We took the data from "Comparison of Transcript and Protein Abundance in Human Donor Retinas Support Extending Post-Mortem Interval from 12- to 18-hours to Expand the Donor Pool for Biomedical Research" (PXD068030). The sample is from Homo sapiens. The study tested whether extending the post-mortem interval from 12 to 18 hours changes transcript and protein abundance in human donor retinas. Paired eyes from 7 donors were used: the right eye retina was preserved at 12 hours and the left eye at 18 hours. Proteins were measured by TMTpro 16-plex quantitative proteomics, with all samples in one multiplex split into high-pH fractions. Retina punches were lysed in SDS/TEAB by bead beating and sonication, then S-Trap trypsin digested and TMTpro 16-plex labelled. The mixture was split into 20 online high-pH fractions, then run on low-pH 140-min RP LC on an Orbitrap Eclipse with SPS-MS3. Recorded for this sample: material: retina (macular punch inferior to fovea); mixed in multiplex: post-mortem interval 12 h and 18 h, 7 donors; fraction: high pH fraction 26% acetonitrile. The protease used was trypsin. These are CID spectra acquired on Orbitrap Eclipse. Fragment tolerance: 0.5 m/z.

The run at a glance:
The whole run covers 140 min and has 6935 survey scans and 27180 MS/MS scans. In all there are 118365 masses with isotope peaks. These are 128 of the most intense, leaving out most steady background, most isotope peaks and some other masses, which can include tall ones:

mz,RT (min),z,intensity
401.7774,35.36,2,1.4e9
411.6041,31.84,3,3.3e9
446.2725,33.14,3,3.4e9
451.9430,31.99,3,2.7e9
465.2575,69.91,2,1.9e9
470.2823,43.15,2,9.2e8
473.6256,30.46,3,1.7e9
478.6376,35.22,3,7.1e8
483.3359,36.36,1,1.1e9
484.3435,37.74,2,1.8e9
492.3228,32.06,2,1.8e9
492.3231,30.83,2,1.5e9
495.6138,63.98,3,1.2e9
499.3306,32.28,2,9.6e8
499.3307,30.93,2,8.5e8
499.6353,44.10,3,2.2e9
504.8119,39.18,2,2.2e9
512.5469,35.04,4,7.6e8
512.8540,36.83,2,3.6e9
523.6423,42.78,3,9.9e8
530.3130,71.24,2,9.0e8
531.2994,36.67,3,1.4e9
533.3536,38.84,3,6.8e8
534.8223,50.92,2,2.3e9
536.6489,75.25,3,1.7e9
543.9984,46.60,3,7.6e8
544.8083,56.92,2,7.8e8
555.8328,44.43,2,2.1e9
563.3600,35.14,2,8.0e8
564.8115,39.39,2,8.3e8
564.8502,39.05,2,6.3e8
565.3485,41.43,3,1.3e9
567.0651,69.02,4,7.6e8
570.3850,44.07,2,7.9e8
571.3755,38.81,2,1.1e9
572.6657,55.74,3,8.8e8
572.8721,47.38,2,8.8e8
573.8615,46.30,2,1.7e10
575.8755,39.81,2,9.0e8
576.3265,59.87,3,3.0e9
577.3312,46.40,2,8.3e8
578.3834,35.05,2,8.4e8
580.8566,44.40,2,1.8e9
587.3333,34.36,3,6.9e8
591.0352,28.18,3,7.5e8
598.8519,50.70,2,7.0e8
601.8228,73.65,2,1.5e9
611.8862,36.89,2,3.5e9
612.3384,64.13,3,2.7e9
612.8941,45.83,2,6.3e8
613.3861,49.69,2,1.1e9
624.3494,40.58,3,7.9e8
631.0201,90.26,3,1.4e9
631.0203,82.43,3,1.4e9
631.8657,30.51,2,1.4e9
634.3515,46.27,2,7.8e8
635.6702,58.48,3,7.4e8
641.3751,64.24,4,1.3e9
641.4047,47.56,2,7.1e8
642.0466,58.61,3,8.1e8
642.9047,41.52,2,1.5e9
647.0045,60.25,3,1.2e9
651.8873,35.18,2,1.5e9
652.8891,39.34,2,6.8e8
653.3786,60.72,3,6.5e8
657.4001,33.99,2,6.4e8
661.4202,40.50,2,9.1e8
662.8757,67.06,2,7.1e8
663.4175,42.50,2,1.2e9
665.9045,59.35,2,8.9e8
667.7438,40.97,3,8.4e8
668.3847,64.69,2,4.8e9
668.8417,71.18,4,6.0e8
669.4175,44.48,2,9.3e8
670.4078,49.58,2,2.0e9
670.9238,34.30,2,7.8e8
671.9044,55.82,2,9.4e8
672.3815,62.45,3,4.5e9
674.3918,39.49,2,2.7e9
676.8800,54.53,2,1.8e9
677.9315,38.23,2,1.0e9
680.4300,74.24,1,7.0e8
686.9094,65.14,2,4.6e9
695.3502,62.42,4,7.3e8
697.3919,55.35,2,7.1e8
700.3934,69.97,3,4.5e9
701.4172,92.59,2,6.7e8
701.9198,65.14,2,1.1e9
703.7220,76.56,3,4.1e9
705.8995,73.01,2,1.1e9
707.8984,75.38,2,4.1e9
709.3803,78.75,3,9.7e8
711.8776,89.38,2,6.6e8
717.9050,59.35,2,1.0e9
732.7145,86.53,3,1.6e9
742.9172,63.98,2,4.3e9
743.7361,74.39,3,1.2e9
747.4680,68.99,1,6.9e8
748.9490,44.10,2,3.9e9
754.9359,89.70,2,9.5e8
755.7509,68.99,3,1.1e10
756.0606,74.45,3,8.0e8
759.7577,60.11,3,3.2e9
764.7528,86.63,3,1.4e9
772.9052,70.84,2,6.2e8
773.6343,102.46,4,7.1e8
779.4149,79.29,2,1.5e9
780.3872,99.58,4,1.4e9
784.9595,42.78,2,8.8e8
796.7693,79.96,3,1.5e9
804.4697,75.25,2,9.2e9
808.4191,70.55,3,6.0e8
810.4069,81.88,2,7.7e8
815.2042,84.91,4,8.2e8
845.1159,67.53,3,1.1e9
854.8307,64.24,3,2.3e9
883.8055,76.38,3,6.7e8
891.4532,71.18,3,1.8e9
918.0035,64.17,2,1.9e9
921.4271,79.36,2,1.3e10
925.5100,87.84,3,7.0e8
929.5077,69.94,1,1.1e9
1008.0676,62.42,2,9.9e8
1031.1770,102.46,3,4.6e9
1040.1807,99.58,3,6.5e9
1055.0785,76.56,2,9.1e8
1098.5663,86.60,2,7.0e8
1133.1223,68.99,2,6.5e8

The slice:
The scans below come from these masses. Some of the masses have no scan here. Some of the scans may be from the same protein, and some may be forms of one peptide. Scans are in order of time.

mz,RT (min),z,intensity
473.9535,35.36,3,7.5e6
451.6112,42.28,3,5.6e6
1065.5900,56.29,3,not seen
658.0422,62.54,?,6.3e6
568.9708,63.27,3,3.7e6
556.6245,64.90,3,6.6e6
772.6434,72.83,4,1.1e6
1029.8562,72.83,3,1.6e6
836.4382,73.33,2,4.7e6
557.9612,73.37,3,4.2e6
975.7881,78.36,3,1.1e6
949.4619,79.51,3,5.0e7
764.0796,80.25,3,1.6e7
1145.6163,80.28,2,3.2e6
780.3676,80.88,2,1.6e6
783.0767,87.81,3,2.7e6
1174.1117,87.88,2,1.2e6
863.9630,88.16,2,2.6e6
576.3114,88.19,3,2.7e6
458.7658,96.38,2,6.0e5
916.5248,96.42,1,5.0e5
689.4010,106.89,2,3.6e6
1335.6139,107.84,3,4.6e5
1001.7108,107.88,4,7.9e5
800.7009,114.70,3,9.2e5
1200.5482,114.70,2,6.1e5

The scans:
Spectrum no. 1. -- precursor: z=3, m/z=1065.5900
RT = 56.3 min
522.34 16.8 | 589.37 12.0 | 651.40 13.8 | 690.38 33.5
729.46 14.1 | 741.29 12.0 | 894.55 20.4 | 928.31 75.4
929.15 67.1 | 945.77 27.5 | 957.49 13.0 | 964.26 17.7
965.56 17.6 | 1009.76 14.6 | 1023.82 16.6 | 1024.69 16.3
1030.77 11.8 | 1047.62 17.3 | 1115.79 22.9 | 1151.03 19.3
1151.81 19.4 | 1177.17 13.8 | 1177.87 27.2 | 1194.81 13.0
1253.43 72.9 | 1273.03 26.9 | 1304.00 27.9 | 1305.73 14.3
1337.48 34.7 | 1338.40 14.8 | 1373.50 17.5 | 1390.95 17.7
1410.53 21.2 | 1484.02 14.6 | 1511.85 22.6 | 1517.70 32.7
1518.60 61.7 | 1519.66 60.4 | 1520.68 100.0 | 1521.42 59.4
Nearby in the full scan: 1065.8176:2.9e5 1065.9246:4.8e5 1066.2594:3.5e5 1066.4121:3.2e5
Matches:
* (+304.21)-ANVTPQSSSELRPTTTAALASGVEAK(+304.21): 90%
Protein: 1-phosphatidylinositol 4,5-bisphosphate phosphodiesterase beta-4 (PLCB4, Q15147)
Peak assignments: y(2) 522.34, b(3) 589.37, y(3) 651.40, b(4) 690.38, y(6) 894.55, y(16) 2+ 945.77, y(7) 965.56, b(17) 2+ 1023.82, b(19) 2+ 1115.79, b(20) 2+ 1151.03, b(21) 2+ 1194.81, y(22) 2+ 1253.43, b(23) 2+ 1273.03, y(23) 2+ 1304.00, b(10) 1305.73, b(24) 2+ 1337.48, y(25) 2+ 1410.53

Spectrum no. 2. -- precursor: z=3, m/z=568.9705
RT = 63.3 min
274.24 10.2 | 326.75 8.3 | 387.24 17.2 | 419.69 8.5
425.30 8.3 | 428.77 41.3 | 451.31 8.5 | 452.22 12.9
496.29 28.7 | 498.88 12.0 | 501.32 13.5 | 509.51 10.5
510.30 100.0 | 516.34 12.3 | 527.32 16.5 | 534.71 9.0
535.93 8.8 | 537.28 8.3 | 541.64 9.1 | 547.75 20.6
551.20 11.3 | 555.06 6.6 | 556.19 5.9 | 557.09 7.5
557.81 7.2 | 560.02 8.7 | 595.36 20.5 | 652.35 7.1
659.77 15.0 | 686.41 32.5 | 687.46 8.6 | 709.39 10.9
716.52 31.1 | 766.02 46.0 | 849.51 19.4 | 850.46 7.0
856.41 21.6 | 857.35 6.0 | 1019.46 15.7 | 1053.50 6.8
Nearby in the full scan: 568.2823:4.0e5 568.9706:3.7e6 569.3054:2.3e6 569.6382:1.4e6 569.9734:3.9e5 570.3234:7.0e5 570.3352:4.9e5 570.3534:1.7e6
Matches:
* (+304.21)-M(+15.99)ISGM(+15.99)YLGEIVR: 99%
Protein: Hexokinase-1 (HK1, P19367) (or a close relative)
Peak assignments: y(2) 274.24, y(3) 387.24, y(7) 2+ 425.30, b(5) 2+ 428.77, b(1) 452.22, y(8) 2+ 498.88, b(6)-H2O 2+ 501.32, b(6) 2+ 510.30, y(4) 516.34, y(9) 2+ 527.32, a(2) 537.28, b(7)-H2O 2+ 557.81, b(8) 2+ 595.36, b(3) 652.35, b(9) 2+ 659.77, y(6) 686.41, y(6) isotope 687.46, b(4) 709.39, b(10) 2+ 716.52, b(11) 2+ 766.02, y(7) 849.51, y(7) isotope 850.46, b(5) 856.41, b(5) isotope 857.35, b(6) 1019.46, y(9) 1053.50

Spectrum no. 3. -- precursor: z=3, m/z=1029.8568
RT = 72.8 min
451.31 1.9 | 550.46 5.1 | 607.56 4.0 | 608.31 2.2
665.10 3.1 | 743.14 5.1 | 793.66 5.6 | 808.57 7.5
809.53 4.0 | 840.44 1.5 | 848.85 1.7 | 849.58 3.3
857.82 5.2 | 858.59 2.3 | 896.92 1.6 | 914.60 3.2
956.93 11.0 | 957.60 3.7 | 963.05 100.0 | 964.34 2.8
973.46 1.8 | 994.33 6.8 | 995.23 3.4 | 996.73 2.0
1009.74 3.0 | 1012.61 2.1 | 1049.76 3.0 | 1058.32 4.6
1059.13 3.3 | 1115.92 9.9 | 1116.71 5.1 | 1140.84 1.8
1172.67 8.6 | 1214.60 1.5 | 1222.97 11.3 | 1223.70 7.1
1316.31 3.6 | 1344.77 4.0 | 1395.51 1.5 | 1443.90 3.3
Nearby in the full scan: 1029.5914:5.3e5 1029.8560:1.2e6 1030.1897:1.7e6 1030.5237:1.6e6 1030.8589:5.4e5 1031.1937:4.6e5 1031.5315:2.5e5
Matches:
* TTPTGWTLDQC(+57.02)IQTGVDNPGHPFIK(+304.21): 99%
Protein: Creatine kinase U-type, mitochondrial (CKMT1A, P12532)
Peak assignments: y(1) 451.31, y(7) 2+ 550.46, y(8) 2+ 607.56, y(9) 2+ 665.10, y(4) 808.57, y(4) isotope 809.53, y(13) 2+ 857.82, y(23)-H2O 3+ or y(23)-NH3 3+ 956.93, b(9) 973.46, y(15) 2+ 994.33, y(16) 2+ 1058.32, y(17) 2+ 1115.92, y(19) 2+ 1222.97

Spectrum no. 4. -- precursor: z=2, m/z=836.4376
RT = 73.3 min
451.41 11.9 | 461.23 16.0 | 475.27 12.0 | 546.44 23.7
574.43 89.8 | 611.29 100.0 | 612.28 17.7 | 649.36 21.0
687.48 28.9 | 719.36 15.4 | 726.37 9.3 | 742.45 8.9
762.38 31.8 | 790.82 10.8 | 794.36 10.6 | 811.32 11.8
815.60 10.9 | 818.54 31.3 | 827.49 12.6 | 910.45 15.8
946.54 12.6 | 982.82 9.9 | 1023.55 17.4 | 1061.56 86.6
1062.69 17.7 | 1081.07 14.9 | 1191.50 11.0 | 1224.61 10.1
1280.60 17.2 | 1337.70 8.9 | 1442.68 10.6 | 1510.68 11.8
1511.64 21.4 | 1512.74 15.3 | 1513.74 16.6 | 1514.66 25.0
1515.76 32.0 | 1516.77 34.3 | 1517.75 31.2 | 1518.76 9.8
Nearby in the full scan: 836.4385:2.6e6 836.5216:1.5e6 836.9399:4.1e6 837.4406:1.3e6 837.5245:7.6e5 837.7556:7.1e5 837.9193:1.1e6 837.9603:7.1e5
Matches:
* (+304.21)-SGAELALDYLC(+57.02)R: 99%
Protein: Protein cholesin (CHLSN, Q9BRJ6)
Peak assignments: y(4) 611.29, y(4) isotope 612.28, b(4) 649.36, y(5) 726.37, b(5) 762.38, precursor-H2O 2+ 827.49, y(7) 910.45, b(7) 946.54, y(8) 1023.55, b(8) 1061.56, b(8) isotope 1062.69, b(9) 1224.61, y(11) 1280.60, b(10) 1337.70

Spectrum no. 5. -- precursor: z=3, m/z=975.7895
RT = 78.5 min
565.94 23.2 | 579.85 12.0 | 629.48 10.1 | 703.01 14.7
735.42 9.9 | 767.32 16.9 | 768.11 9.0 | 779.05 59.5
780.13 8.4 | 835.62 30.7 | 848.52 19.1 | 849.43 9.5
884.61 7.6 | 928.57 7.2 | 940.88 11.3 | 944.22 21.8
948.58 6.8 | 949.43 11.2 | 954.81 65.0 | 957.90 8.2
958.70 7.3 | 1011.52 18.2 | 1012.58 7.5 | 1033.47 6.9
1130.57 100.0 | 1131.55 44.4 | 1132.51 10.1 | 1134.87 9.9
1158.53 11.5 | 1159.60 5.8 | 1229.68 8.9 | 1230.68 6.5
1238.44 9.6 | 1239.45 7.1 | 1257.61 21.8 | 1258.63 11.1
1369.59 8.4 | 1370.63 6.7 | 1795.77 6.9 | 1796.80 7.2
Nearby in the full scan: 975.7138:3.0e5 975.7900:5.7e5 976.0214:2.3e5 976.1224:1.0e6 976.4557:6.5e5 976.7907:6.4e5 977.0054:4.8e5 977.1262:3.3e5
Matches:
* (+304.21)-DNSNLYM(+15.99)VM(+15.99)EYVPGGEMFSHLR: 90%
Protein: cAMP-dependent protein kinase catalytic subunit alpha (PRKACA, P17612) (or a close relative)
Peak assignments: y(10) 2+ 565.94, b(7) 2+ 579.85, b(8) 2+ 629.48, b(9) 2+ 703.01, b(4) 735.42, b(10) 2+ 767.32, b(5) 848.52, b(5) isotope 849.43, y(15) 2+ 884.61, y(16) 2+ 957.90, b(6) 1011.52, b(6) isotope 1012.58, y(9) 1033.47, y(10) 1130.57, y(10) isotope 1131.55, b(7) 1158.53, b(7) isotope 1159.60, y(11) 1229.68, y(11) isotope 1230.68, b(8) 1257.61, b(8) isotope 1258.63, b(12) 1795.77, b(12) isotope 1796.80

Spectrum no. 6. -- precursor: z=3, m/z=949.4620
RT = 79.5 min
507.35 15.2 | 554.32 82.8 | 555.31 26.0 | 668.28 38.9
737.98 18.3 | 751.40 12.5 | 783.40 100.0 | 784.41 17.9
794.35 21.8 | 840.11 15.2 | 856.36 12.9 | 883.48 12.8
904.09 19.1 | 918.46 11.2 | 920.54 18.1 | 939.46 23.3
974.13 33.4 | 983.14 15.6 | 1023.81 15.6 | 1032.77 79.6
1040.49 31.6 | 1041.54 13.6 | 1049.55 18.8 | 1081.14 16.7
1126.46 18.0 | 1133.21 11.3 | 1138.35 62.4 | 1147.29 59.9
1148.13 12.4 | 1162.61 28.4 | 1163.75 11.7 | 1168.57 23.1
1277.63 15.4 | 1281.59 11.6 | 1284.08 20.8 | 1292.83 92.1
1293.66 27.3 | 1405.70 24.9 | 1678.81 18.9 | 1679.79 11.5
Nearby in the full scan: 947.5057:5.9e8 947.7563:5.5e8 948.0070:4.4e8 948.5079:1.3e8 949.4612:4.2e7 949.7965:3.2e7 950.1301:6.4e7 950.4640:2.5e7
Matches:
* (+304.21)-TTPTGWTLDQC(+57.02)IQTGVDNPGHPF: 99%
Protein: Creatine kinase U-type, mitochondrial (CKMT1A, P12532)
Peak assignments: b(2) 507.35, y(5) 554.32, y(5) isotope 555.31, y(6) 668.28, y(7) or b(11) 2+ 783.40, b(12) 2+ 840.11, b(13) 2+ 904.09, a(6) 920.54, y(9) 939.46, b(15)-H2O 2+ 974.13, b(15) 2+ 983.14, b(16)-H2O 2+ 1023.81, b(16) 2+ 1032.77, y(10) 1040.49, y(10) isotope 1041.54, b(7) 1049.55, b(17)-H2O 2+ 1081.14, b(18)-H2O 2+ 1138.35, b(18) 2+ 1147.29, b(8) 1162.61, b(8) isotope 1163.75, y(11) 1168.57, b(9) 1277.63, y(12) 1281.59, b(21)-NH3 2+ or b(21)-H2O 2+ 1284.08, b(21) 2+ 1292.83, b(10) 1405.70, b(12) 1678.81, b(12) isotope 1679.79

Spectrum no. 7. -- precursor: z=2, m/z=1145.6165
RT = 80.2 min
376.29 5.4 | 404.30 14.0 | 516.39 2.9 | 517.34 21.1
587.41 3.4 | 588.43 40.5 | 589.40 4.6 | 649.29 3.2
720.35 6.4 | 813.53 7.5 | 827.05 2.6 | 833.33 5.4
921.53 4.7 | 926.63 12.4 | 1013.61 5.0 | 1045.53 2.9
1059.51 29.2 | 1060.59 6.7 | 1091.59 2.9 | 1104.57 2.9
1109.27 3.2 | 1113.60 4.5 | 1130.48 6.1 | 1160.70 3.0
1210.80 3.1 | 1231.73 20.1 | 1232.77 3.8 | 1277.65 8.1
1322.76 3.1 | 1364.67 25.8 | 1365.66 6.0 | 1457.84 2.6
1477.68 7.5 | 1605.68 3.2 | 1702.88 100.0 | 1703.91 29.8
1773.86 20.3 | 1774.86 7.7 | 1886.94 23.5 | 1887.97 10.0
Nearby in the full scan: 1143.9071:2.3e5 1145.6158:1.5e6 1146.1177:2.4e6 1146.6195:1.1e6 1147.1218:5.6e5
Matches:
* (+304.21)-VLAPQISFAPEIASEEER: 99%
Protein: Ribosyldihydronicotinamide dehydrogenase [quinone] (NQO2, P16083)
Peak assignments: a(1) 376.29, b(1) 404.30, b(2) 517.34, b(3) 588.43, b(3) isotope 589.40, y(5) 649.29, y(6) 720.35, b(5) 813.53, y(7) 833.33, b(6) 926.63, b(7) 1013.61, y(9) 1059.51, y(9) isotope 1060.59, y(10)-NH3 1113.60, y(10) 1130.48, b(8) 1160.70, b(9) 1231.73, b(9) isotope 1232.77, y(11) 1277.65, y(12) 1364.67, y(12) isotope 1365.66, b(11) 1457.84, y(13) 1477.68, y(14) 1605.68, y(15) 1702.88, y(15) isotope 1703.91, y(16) 1773.86, y(16) isotope 1774.86, y(17) 1886.94, y(17) isotope 1887.97

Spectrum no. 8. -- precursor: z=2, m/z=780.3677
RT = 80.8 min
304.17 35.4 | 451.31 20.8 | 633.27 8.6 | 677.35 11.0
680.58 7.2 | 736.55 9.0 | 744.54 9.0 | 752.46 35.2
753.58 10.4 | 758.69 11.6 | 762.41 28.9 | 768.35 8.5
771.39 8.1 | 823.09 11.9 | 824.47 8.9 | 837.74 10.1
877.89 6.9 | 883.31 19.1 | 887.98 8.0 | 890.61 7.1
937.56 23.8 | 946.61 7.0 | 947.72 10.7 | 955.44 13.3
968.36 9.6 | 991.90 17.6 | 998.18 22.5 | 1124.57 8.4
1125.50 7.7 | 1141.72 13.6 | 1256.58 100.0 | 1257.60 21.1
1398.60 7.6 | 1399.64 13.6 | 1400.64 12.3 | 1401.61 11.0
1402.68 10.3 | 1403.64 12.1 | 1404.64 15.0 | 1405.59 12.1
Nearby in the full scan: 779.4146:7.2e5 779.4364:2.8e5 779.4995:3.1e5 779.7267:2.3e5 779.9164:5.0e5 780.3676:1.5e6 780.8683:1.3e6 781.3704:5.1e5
Matches:
* (+304.21)-GWEFMWN(+0.98)ER: 99%
Protein: Creatine kinase U-type, mitochondrial (CKMT1A, P12532) (or a close relative)
Peak assignments: y(2) 304.17, b(3) 677.35, precursor-H2O 2+ 771.39, b(4) 824.47, y(6) 883.31, b(5) 955.44, b(7) 1256.58, b(7) isotope 1257.60

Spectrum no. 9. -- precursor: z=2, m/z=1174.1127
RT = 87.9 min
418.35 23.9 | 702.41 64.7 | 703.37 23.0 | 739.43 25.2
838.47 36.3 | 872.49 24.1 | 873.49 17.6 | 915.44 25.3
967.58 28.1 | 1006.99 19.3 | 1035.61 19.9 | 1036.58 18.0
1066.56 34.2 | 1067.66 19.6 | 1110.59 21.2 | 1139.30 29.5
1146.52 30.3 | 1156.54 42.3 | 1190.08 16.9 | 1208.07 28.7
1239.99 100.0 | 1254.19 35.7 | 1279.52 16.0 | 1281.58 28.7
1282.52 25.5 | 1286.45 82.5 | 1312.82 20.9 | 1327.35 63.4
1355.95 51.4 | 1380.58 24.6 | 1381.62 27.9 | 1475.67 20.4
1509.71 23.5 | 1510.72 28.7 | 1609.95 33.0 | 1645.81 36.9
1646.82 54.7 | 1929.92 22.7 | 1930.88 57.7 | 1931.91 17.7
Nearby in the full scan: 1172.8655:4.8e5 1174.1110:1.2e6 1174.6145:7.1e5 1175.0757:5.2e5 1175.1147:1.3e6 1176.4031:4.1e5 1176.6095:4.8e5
Matches:
* (+304.21)-IGTYVEVDMYGLPTDTIR: 90%
Protein: 1-phosphatidylinositol 4,5-bisphosphate phosphodiesterase beta-4 (PLCB4, Q15147)
Peak assignments: b(1) 418.35, y(6) 702.41, y(6) isotope 703.37, b(4) 739.43, b(5) 838.47, y(8) 872.49, b(6) 967.58, y(9) 1035.61, b(7) 1066.56, b(7) isotope 1067.66, y(11) 1281.58, y(11) isotope 1282.52, b(9) 1312.82, y(12) 1380.58, b(10) 1475.67, y(13) 1509.71, b(12) 1645.81, y(17) 1929.92

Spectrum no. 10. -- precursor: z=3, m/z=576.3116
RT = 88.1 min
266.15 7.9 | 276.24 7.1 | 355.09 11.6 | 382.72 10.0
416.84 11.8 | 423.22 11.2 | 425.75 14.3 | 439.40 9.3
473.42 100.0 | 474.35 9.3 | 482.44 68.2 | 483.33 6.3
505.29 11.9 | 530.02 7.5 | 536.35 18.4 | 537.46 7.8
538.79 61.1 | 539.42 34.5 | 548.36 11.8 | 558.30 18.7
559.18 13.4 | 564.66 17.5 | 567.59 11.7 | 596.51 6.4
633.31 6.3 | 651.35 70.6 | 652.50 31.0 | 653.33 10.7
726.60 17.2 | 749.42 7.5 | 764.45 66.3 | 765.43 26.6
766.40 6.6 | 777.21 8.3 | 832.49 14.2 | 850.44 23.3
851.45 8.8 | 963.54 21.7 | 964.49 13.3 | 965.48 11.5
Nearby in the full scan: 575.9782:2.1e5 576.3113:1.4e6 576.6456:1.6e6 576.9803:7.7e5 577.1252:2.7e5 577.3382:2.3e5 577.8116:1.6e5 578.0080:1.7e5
Matches:
* (+304.21)-LSDETLIDIM(+15.99)TR: 99%
Protein: Hexokinase-1 (HK1, P19367)
Peak assignments: y(2) 276.24, y(6) 2+ 382.72, y(3) 423.22, b(5) 2+ 425.75, y(7) 2+ 439.40, b(6)-H2O 2+ 473.42, b(6) 2+ 482.44, b(2) 505.29, b(7)-H2O 2+ 530.02, y(4) 536.35, y(4) isotope 537.46, b(7) 2+ 538.79, b(8) 2+ 596.51, y(5)-H2O 633.31, y(5) 651.35, y(5) isotope 652.50, b(10) 2+ 726.60, b(4) 749.42, y(6) 764.45, y(6) isotope 765.43, b(11) 2+ 777.21, b(5)-H2O 832.49, b(5) 850.44, b(5) isotope 851.45, b(6) 963.54, b(6) isotope 964.49

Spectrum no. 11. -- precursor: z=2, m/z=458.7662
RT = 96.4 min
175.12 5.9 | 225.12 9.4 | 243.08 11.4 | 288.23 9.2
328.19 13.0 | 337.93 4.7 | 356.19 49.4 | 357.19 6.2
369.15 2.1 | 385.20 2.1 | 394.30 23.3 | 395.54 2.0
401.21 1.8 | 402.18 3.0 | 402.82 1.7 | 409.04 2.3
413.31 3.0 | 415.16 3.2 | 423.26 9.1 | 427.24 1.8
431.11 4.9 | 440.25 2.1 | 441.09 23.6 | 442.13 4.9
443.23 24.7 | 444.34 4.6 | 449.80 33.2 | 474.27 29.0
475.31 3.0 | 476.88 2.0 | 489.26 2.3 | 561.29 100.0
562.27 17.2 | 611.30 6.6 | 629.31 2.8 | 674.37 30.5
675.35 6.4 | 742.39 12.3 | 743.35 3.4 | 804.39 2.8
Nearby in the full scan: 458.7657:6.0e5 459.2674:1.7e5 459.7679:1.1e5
Matches:
* (+42.01)-SLISWLR: 99%
Protein: Protein RD3 (RD3, Q7Z3Z2)
Peak assignments: y(1) 175.12, b(2)-H2O 225.12, b(2) 243.08, y(2) 288.23, a(3) 328.19, y(5) 2+ 337.93, b(3) 356.19, b(3) isotope 357.19, y(6) 2+ 394.30, b(4) 443.23, b(4) isotope 444.34, precursor-H2O 2+ 449.80, y(3) 474.27, y(3) isotope 475.31, y(4) 561.29, y(4) isotope 562.27, b(5)-H2O 611.30, b(5) 629.31, y(5) 674.37, y(5) isotope 675.35, b(6) 742.39, b(6) isotope 743.35

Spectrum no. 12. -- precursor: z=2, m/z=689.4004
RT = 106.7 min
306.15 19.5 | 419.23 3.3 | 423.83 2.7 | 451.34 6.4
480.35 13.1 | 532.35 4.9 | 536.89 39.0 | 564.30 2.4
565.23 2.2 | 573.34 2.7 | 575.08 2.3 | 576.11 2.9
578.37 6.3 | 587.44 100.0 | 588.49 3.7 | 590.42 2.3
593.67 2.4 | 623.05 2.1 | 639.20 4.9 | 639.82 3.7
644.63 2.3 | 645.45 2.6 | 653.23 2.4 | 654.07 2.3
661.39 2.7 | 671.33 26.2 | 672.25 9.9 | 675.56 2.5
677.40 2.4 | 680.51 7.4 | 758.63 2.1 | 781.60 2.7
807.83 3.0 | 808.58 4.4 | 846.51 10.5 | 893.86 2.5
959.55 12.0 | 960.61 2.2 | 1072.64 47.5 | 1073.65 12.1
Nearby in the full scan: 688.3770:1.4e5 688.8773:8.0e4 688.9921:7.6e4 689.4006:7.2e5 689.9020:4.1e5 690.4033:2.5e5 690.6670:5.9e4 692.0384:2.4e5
Matches:
* (+304.21)-IDEAILITW: 99%
Protein: Hexokinase-1 (HK1, P19367)
Peak assignments: y(2) 306.15, y(3) 419.23, y(4) 532.35, y(5) 645.45, precursor-H2O 2+ 680.51, b(5) 846.51, b(6) 959.55, b(7) 1072.64, b(7) isotope 1073.65

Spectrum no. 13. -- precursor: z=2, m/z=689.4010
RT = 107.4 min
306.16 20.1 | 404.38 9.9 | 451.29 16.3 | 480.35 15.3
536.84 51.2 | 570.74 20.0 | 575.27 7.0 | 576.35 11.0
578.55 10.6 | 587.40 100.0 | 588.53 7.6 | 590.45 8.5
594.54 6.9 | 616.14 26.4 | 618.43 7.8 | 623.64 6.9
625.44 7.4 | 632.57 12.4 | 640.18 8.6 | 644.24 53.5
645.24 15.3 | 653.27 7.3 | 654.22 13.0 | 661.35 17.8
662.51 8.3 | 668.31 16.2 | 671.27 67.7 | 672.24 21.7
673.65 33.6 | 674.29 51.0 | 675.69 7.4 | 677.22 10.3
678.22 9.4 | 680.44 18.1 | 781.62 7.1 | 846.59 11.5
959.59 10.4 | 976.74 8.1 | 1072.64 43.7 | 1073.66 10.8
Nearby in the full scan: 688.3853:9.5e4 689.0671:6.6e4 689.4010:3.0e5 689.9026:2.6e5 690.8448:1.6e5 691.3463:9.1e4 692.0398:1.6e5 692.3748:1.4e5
The same precursor as scan 12. Shared peaks include scan 12's b(5), b(6), b(7) and y(2).
Matches:
* (+304.21)-IDEAILITW: 99%
Protein: Hexokinase-1 (HK1, P19367)
Peak assignments: y(2) 306.16, precursor-H2O 2+ 680.44, b(5) 846.59, b(6) 959.59, b(7) 1072.64, b(7) isotope 1073.66

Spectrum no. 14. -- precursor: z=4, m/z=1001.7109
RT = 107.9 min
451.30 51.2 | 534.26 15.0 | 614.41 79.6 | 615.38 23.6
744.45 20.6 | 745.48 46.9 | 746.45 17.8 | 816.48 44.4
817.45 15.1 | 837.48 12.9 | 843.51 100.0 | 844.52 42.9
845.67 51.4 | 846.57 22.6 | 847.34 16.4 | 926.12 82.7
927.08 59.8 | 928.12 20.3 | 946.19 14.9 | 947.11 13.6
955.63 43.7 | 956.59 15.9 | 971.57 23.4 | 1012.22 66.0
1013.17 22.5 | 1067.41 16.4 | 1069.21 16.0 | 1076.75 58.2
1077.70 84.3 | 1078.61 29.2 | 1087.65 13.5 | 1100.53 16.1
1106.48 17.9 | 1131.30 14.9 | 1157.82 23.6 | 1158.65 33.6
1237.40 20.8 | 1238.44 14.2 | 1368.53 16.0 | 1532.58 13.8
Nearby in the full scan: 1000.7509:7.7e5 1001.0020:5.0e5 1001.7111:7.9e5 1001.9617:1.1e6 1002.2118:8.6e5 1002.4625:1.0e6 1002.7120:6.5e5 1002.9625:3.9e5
Matches:
* (+304.21)-NDPLVQENGC(+57.02)EEYGIMC(+57.02)PMEEVMSAAMYK(+304.21): 90%
Protein: Oxidation resistance protein 1 (OXR1, Q8N573)
Peak assignments: y(1) 451.30, b(2) 534.26, y(2) 614.41, y(2) isotope 615.38, b(4) 744.45, y(3) 745.48, y(3) isotope 746.45, y(4) 816.48, y(4) isotope 817.45, b(5) 843.51, b(5) isotope 844.52, y(13) 2+ 926.12, b(14) 2+ 955.63, b(6) 971.57, b(15) 2+ 1012.22, y(16) 2+ 1076.75, b(16) 2+ 1077.70, y(7)-H2O 1087.65, b(7) 1100.53, b(17) 2+ or y(17) 2+ 1157.82

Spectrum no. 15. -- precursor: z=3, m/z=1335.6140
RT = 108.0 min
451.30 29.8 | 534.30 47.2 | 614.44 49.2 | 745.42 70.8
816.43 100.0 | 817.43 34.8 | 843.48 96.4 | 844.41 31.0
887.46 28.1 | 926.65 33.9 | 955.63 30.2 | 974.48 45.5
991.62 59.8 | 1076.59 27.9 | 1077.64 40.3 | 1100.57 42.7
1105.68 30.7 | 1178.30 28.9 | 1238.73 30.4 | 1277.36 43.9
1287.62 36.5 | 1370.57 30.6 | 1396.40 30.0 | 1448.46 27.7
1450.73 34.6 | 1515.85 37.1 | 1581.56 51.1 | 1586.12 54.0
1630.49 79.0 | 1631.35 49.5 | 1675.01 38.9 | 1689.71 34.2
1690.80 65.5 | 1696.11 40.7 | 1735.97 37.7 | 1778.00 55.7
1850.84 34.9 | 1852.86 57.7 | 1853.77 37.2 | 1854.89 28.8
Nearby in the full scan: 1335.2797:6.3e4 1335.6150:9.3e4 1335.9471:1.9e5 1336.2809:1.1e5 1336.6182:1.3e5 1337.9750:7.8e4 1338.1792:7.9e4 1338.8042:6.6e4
Matches:
* (+304.21)-NDPLVQENGC(+57.02)EEYGIMC(+57.02)PMEEVMSAAMYK(+304.21) at M+1: 75%
* (+304.21)-NDPLVQEN(+0.98)GC(+57.02)EEYGIMC(+57.02)PMEEVMSAAMYK(+304.21): 20%
Protein: Oxidation resistance protein 1 (OXR1, Q8N573)
Peak assignments for the first candidate: y(1) 451.30, b(2) 534.30, y(2) 614.44, y(3) 745.42, y(4) 816.43, y(4) isotope 817.43, b(5) 843.48, b(5) isotope 844.41, y(5) 887.46, b(14) 2+ 955.63, y(6) 974.48, y(14) 2+ 991.62, y(16) 2+ 1076.59, b(16) 2+ 1077.64, b(7) 1100.57, y(7) 1105.68, b(23) 2+ 1515.85, y(24) 2+ 1581.56, b(26) 2+ or y(25) 2+ 1630.49, b(12) 1689.71, y(12) 1690.80, b(27) 2+ 1696.11, y(27) 2+ 1735.97, y(13) 1850.84, b(13) 1852.86, b(13) isotope 1853.77

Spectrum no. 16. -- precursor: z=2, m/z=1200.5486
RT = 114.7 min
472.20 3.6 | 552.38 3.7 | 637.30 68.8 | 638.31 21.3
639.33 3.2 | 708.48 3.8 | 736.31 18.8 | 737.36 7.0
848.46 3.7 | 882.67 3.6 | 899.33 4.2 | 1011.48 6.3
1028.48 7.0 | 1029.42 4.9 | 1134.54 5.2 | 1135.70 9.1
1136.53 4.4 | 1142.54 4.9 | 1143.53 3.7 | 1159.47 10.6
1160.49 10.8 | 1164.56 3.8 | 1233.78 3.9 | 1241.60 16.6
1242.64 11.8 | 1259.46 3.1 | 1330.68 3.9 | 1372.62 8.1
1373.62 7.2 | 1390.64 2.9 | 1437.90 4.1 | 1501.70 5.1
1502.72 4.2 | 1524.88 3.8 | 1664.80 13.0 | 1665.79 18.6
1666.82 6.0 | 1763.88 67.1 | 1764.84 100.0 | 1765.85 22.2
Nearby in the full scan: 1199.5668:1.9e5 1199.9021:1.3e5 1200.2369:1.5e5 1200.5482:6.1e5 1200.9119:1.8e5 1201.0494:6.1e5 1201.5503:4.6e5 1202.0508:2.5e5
Matches:
* (+304.21)-DNSNLYMVMEYVPGGEMF: 99%
Protein: cAMP-dependent protein kinase catalytic subunit alpha (PRKACA, P17612) (or a close relative)
Peak assignments: y(6) 637.30, y(6) isotope 638.31, y(7) 736.31, y(7) isotope 737.36, b(5) 848.46, y(8) 899.33, b(6) 1011.48, y(9) 1028.48, y(9) isotope 1029.42, b(7) 1142.54, b(7) isotope 1143.53, y(10) 1159.47, b(8) 1241.60, b(8) isotope 1242.64, b(9) 1372.62, b(9) isotope 1373.62, b(10) 1501.70, b(10) isotope 1502.72, b(11) 1664.80, y(14) 1665.79, y(14) isotope 1666.82, b(12) 1763.88

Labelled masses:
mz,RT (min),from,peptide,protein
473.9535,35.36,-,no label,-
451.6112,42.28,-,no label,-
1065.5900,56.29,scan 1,(+304.21)-ANVTPQSSSELRPTTTAALASGVEAK(+304.21),PLCB4
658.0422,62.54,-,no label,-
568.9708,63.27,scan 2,(+304.21)-M(+15.99)ISGM(+15.99)YLGEIVR,HK1 (or a close relative)
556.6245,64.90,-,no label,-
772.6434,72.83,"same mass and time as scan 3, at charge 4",TTPTGWTLDQC(+57.02)IQTGVDNPGHPFIK(+304.21),CKMT1A
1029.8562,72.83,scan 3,TTPTGWTLDQC(+57.02)IQTGVDNPGHPFIK(+304.21),CKMT1A
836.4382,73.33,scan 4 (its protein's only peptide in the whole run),(+304.21)-SGAELALDYLC(+57.02)R,CHLSN (rests on one peptide)
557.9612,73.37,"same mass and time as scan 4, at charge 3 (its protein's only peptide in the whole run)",(+304.21)-SGAELALDYLC(+57.02)R,CHLSN (rests on one peptide)
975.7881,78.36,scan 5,(+304.21)-DNSNLYM(+15.99)VM(+15.99)EYVPGGEMFSHLR,PRKACA (or a close relative)
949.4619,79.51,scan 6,(+304.21)-TTPTGWTLDQC(+57.02)IQTGVDNPGHPF,CKMT1A
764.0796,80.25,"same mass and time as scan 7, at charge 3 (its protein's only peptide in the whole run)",(+304.21)-VLAPQISFAPEIASEEER,NQO2 (rests on one peptide)
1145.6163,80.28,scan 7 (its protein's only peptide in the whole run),(+304.21)-VLAPQISFAPEIASEEER,NQO2 (rests on one peptide)
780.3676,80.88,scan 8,(+304.21)-GWEFMWN(+0.98)ER,CKMT1A (or a close relative)
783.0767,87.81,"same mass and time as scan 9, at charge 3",(+304.21)-IGTYVEVDMYGLPTDTIR,PLCB4
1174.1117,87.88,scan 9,(+304.21)-IGTYVEVDMYGLPTDTIR,PLCB4
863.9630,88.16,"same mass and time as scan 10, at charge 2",(+304.21)-LSDETLIDIM(+15.99)TR,HK1
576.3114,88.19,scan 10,(+304.21)-LSDETLIDIM(+15.99)TR,HK1
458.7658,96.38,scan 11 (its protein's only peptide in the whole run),(+42.01)-SLISWLR,RD3 (rests on one peptide)
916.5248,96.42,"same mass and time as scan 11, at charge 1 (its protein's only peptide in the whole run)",(+42.01)-SLISWLR,RD3 (rests on one peptide)
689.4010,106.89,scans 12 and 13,(+304.21)-IDEAILITW,HK1
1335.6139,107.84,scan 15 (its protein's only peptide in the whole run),(+304.21)-NDPLVQENGC(+57.02)EEYGIMC(+57.02)PMEEVMSAAMYK(+304.21) at M+1 (uncertain),OXR1 (rests on one peptide)
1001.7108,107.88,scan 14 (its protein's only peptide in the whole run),(+304.21)-NDPLVQENGC(+57.02)EEYGIMC(+57.02)PMEEVMSAAMYK(+304.21),OXR1 (rests on one peptide)
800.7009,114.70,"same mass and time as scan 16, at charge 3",(+304.21)-DNSNLYMVMEYVPGGEMF,PRKACA (or a close relative)
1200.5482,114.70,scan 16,(+304.21)-DNSNLYMVMEYVPGGEMF,PRKACA (or a close relative)

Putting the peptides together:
- Scans 1 and 9: 2 peptides of 1-phosphatidylinositol 4,5-bisphosphate phosphodiesterase beta-4 (PLCB4, Q15147). These scans cover residues 718-735 and 883-908 of its 1175 residues.
- Scans 2, 10, 12 and 13: 3 peptides of Hexokinase-1 (HK1, P19367). These scans cover residues 31-42, 163-171 and 744-755 of its 917 residues. 1 of the peptides could also come from a close relative.
- Scans 3, 6 and 8: 3 peptides of Creatine kinase U-type, mitochondrial (CKMT1A, P12532). These scans cover residues 79-103 and 301-309 of its 417 residues. 1 of the peptides could also come from a close relative.
- Scans 5 and 16: 2 peptides of cAMP-dependent protein kinase catalytic subunit alpha (PRKACA, P17612). These scans cover residues 113-134 of its 351 residues. Each could also come from a close relative.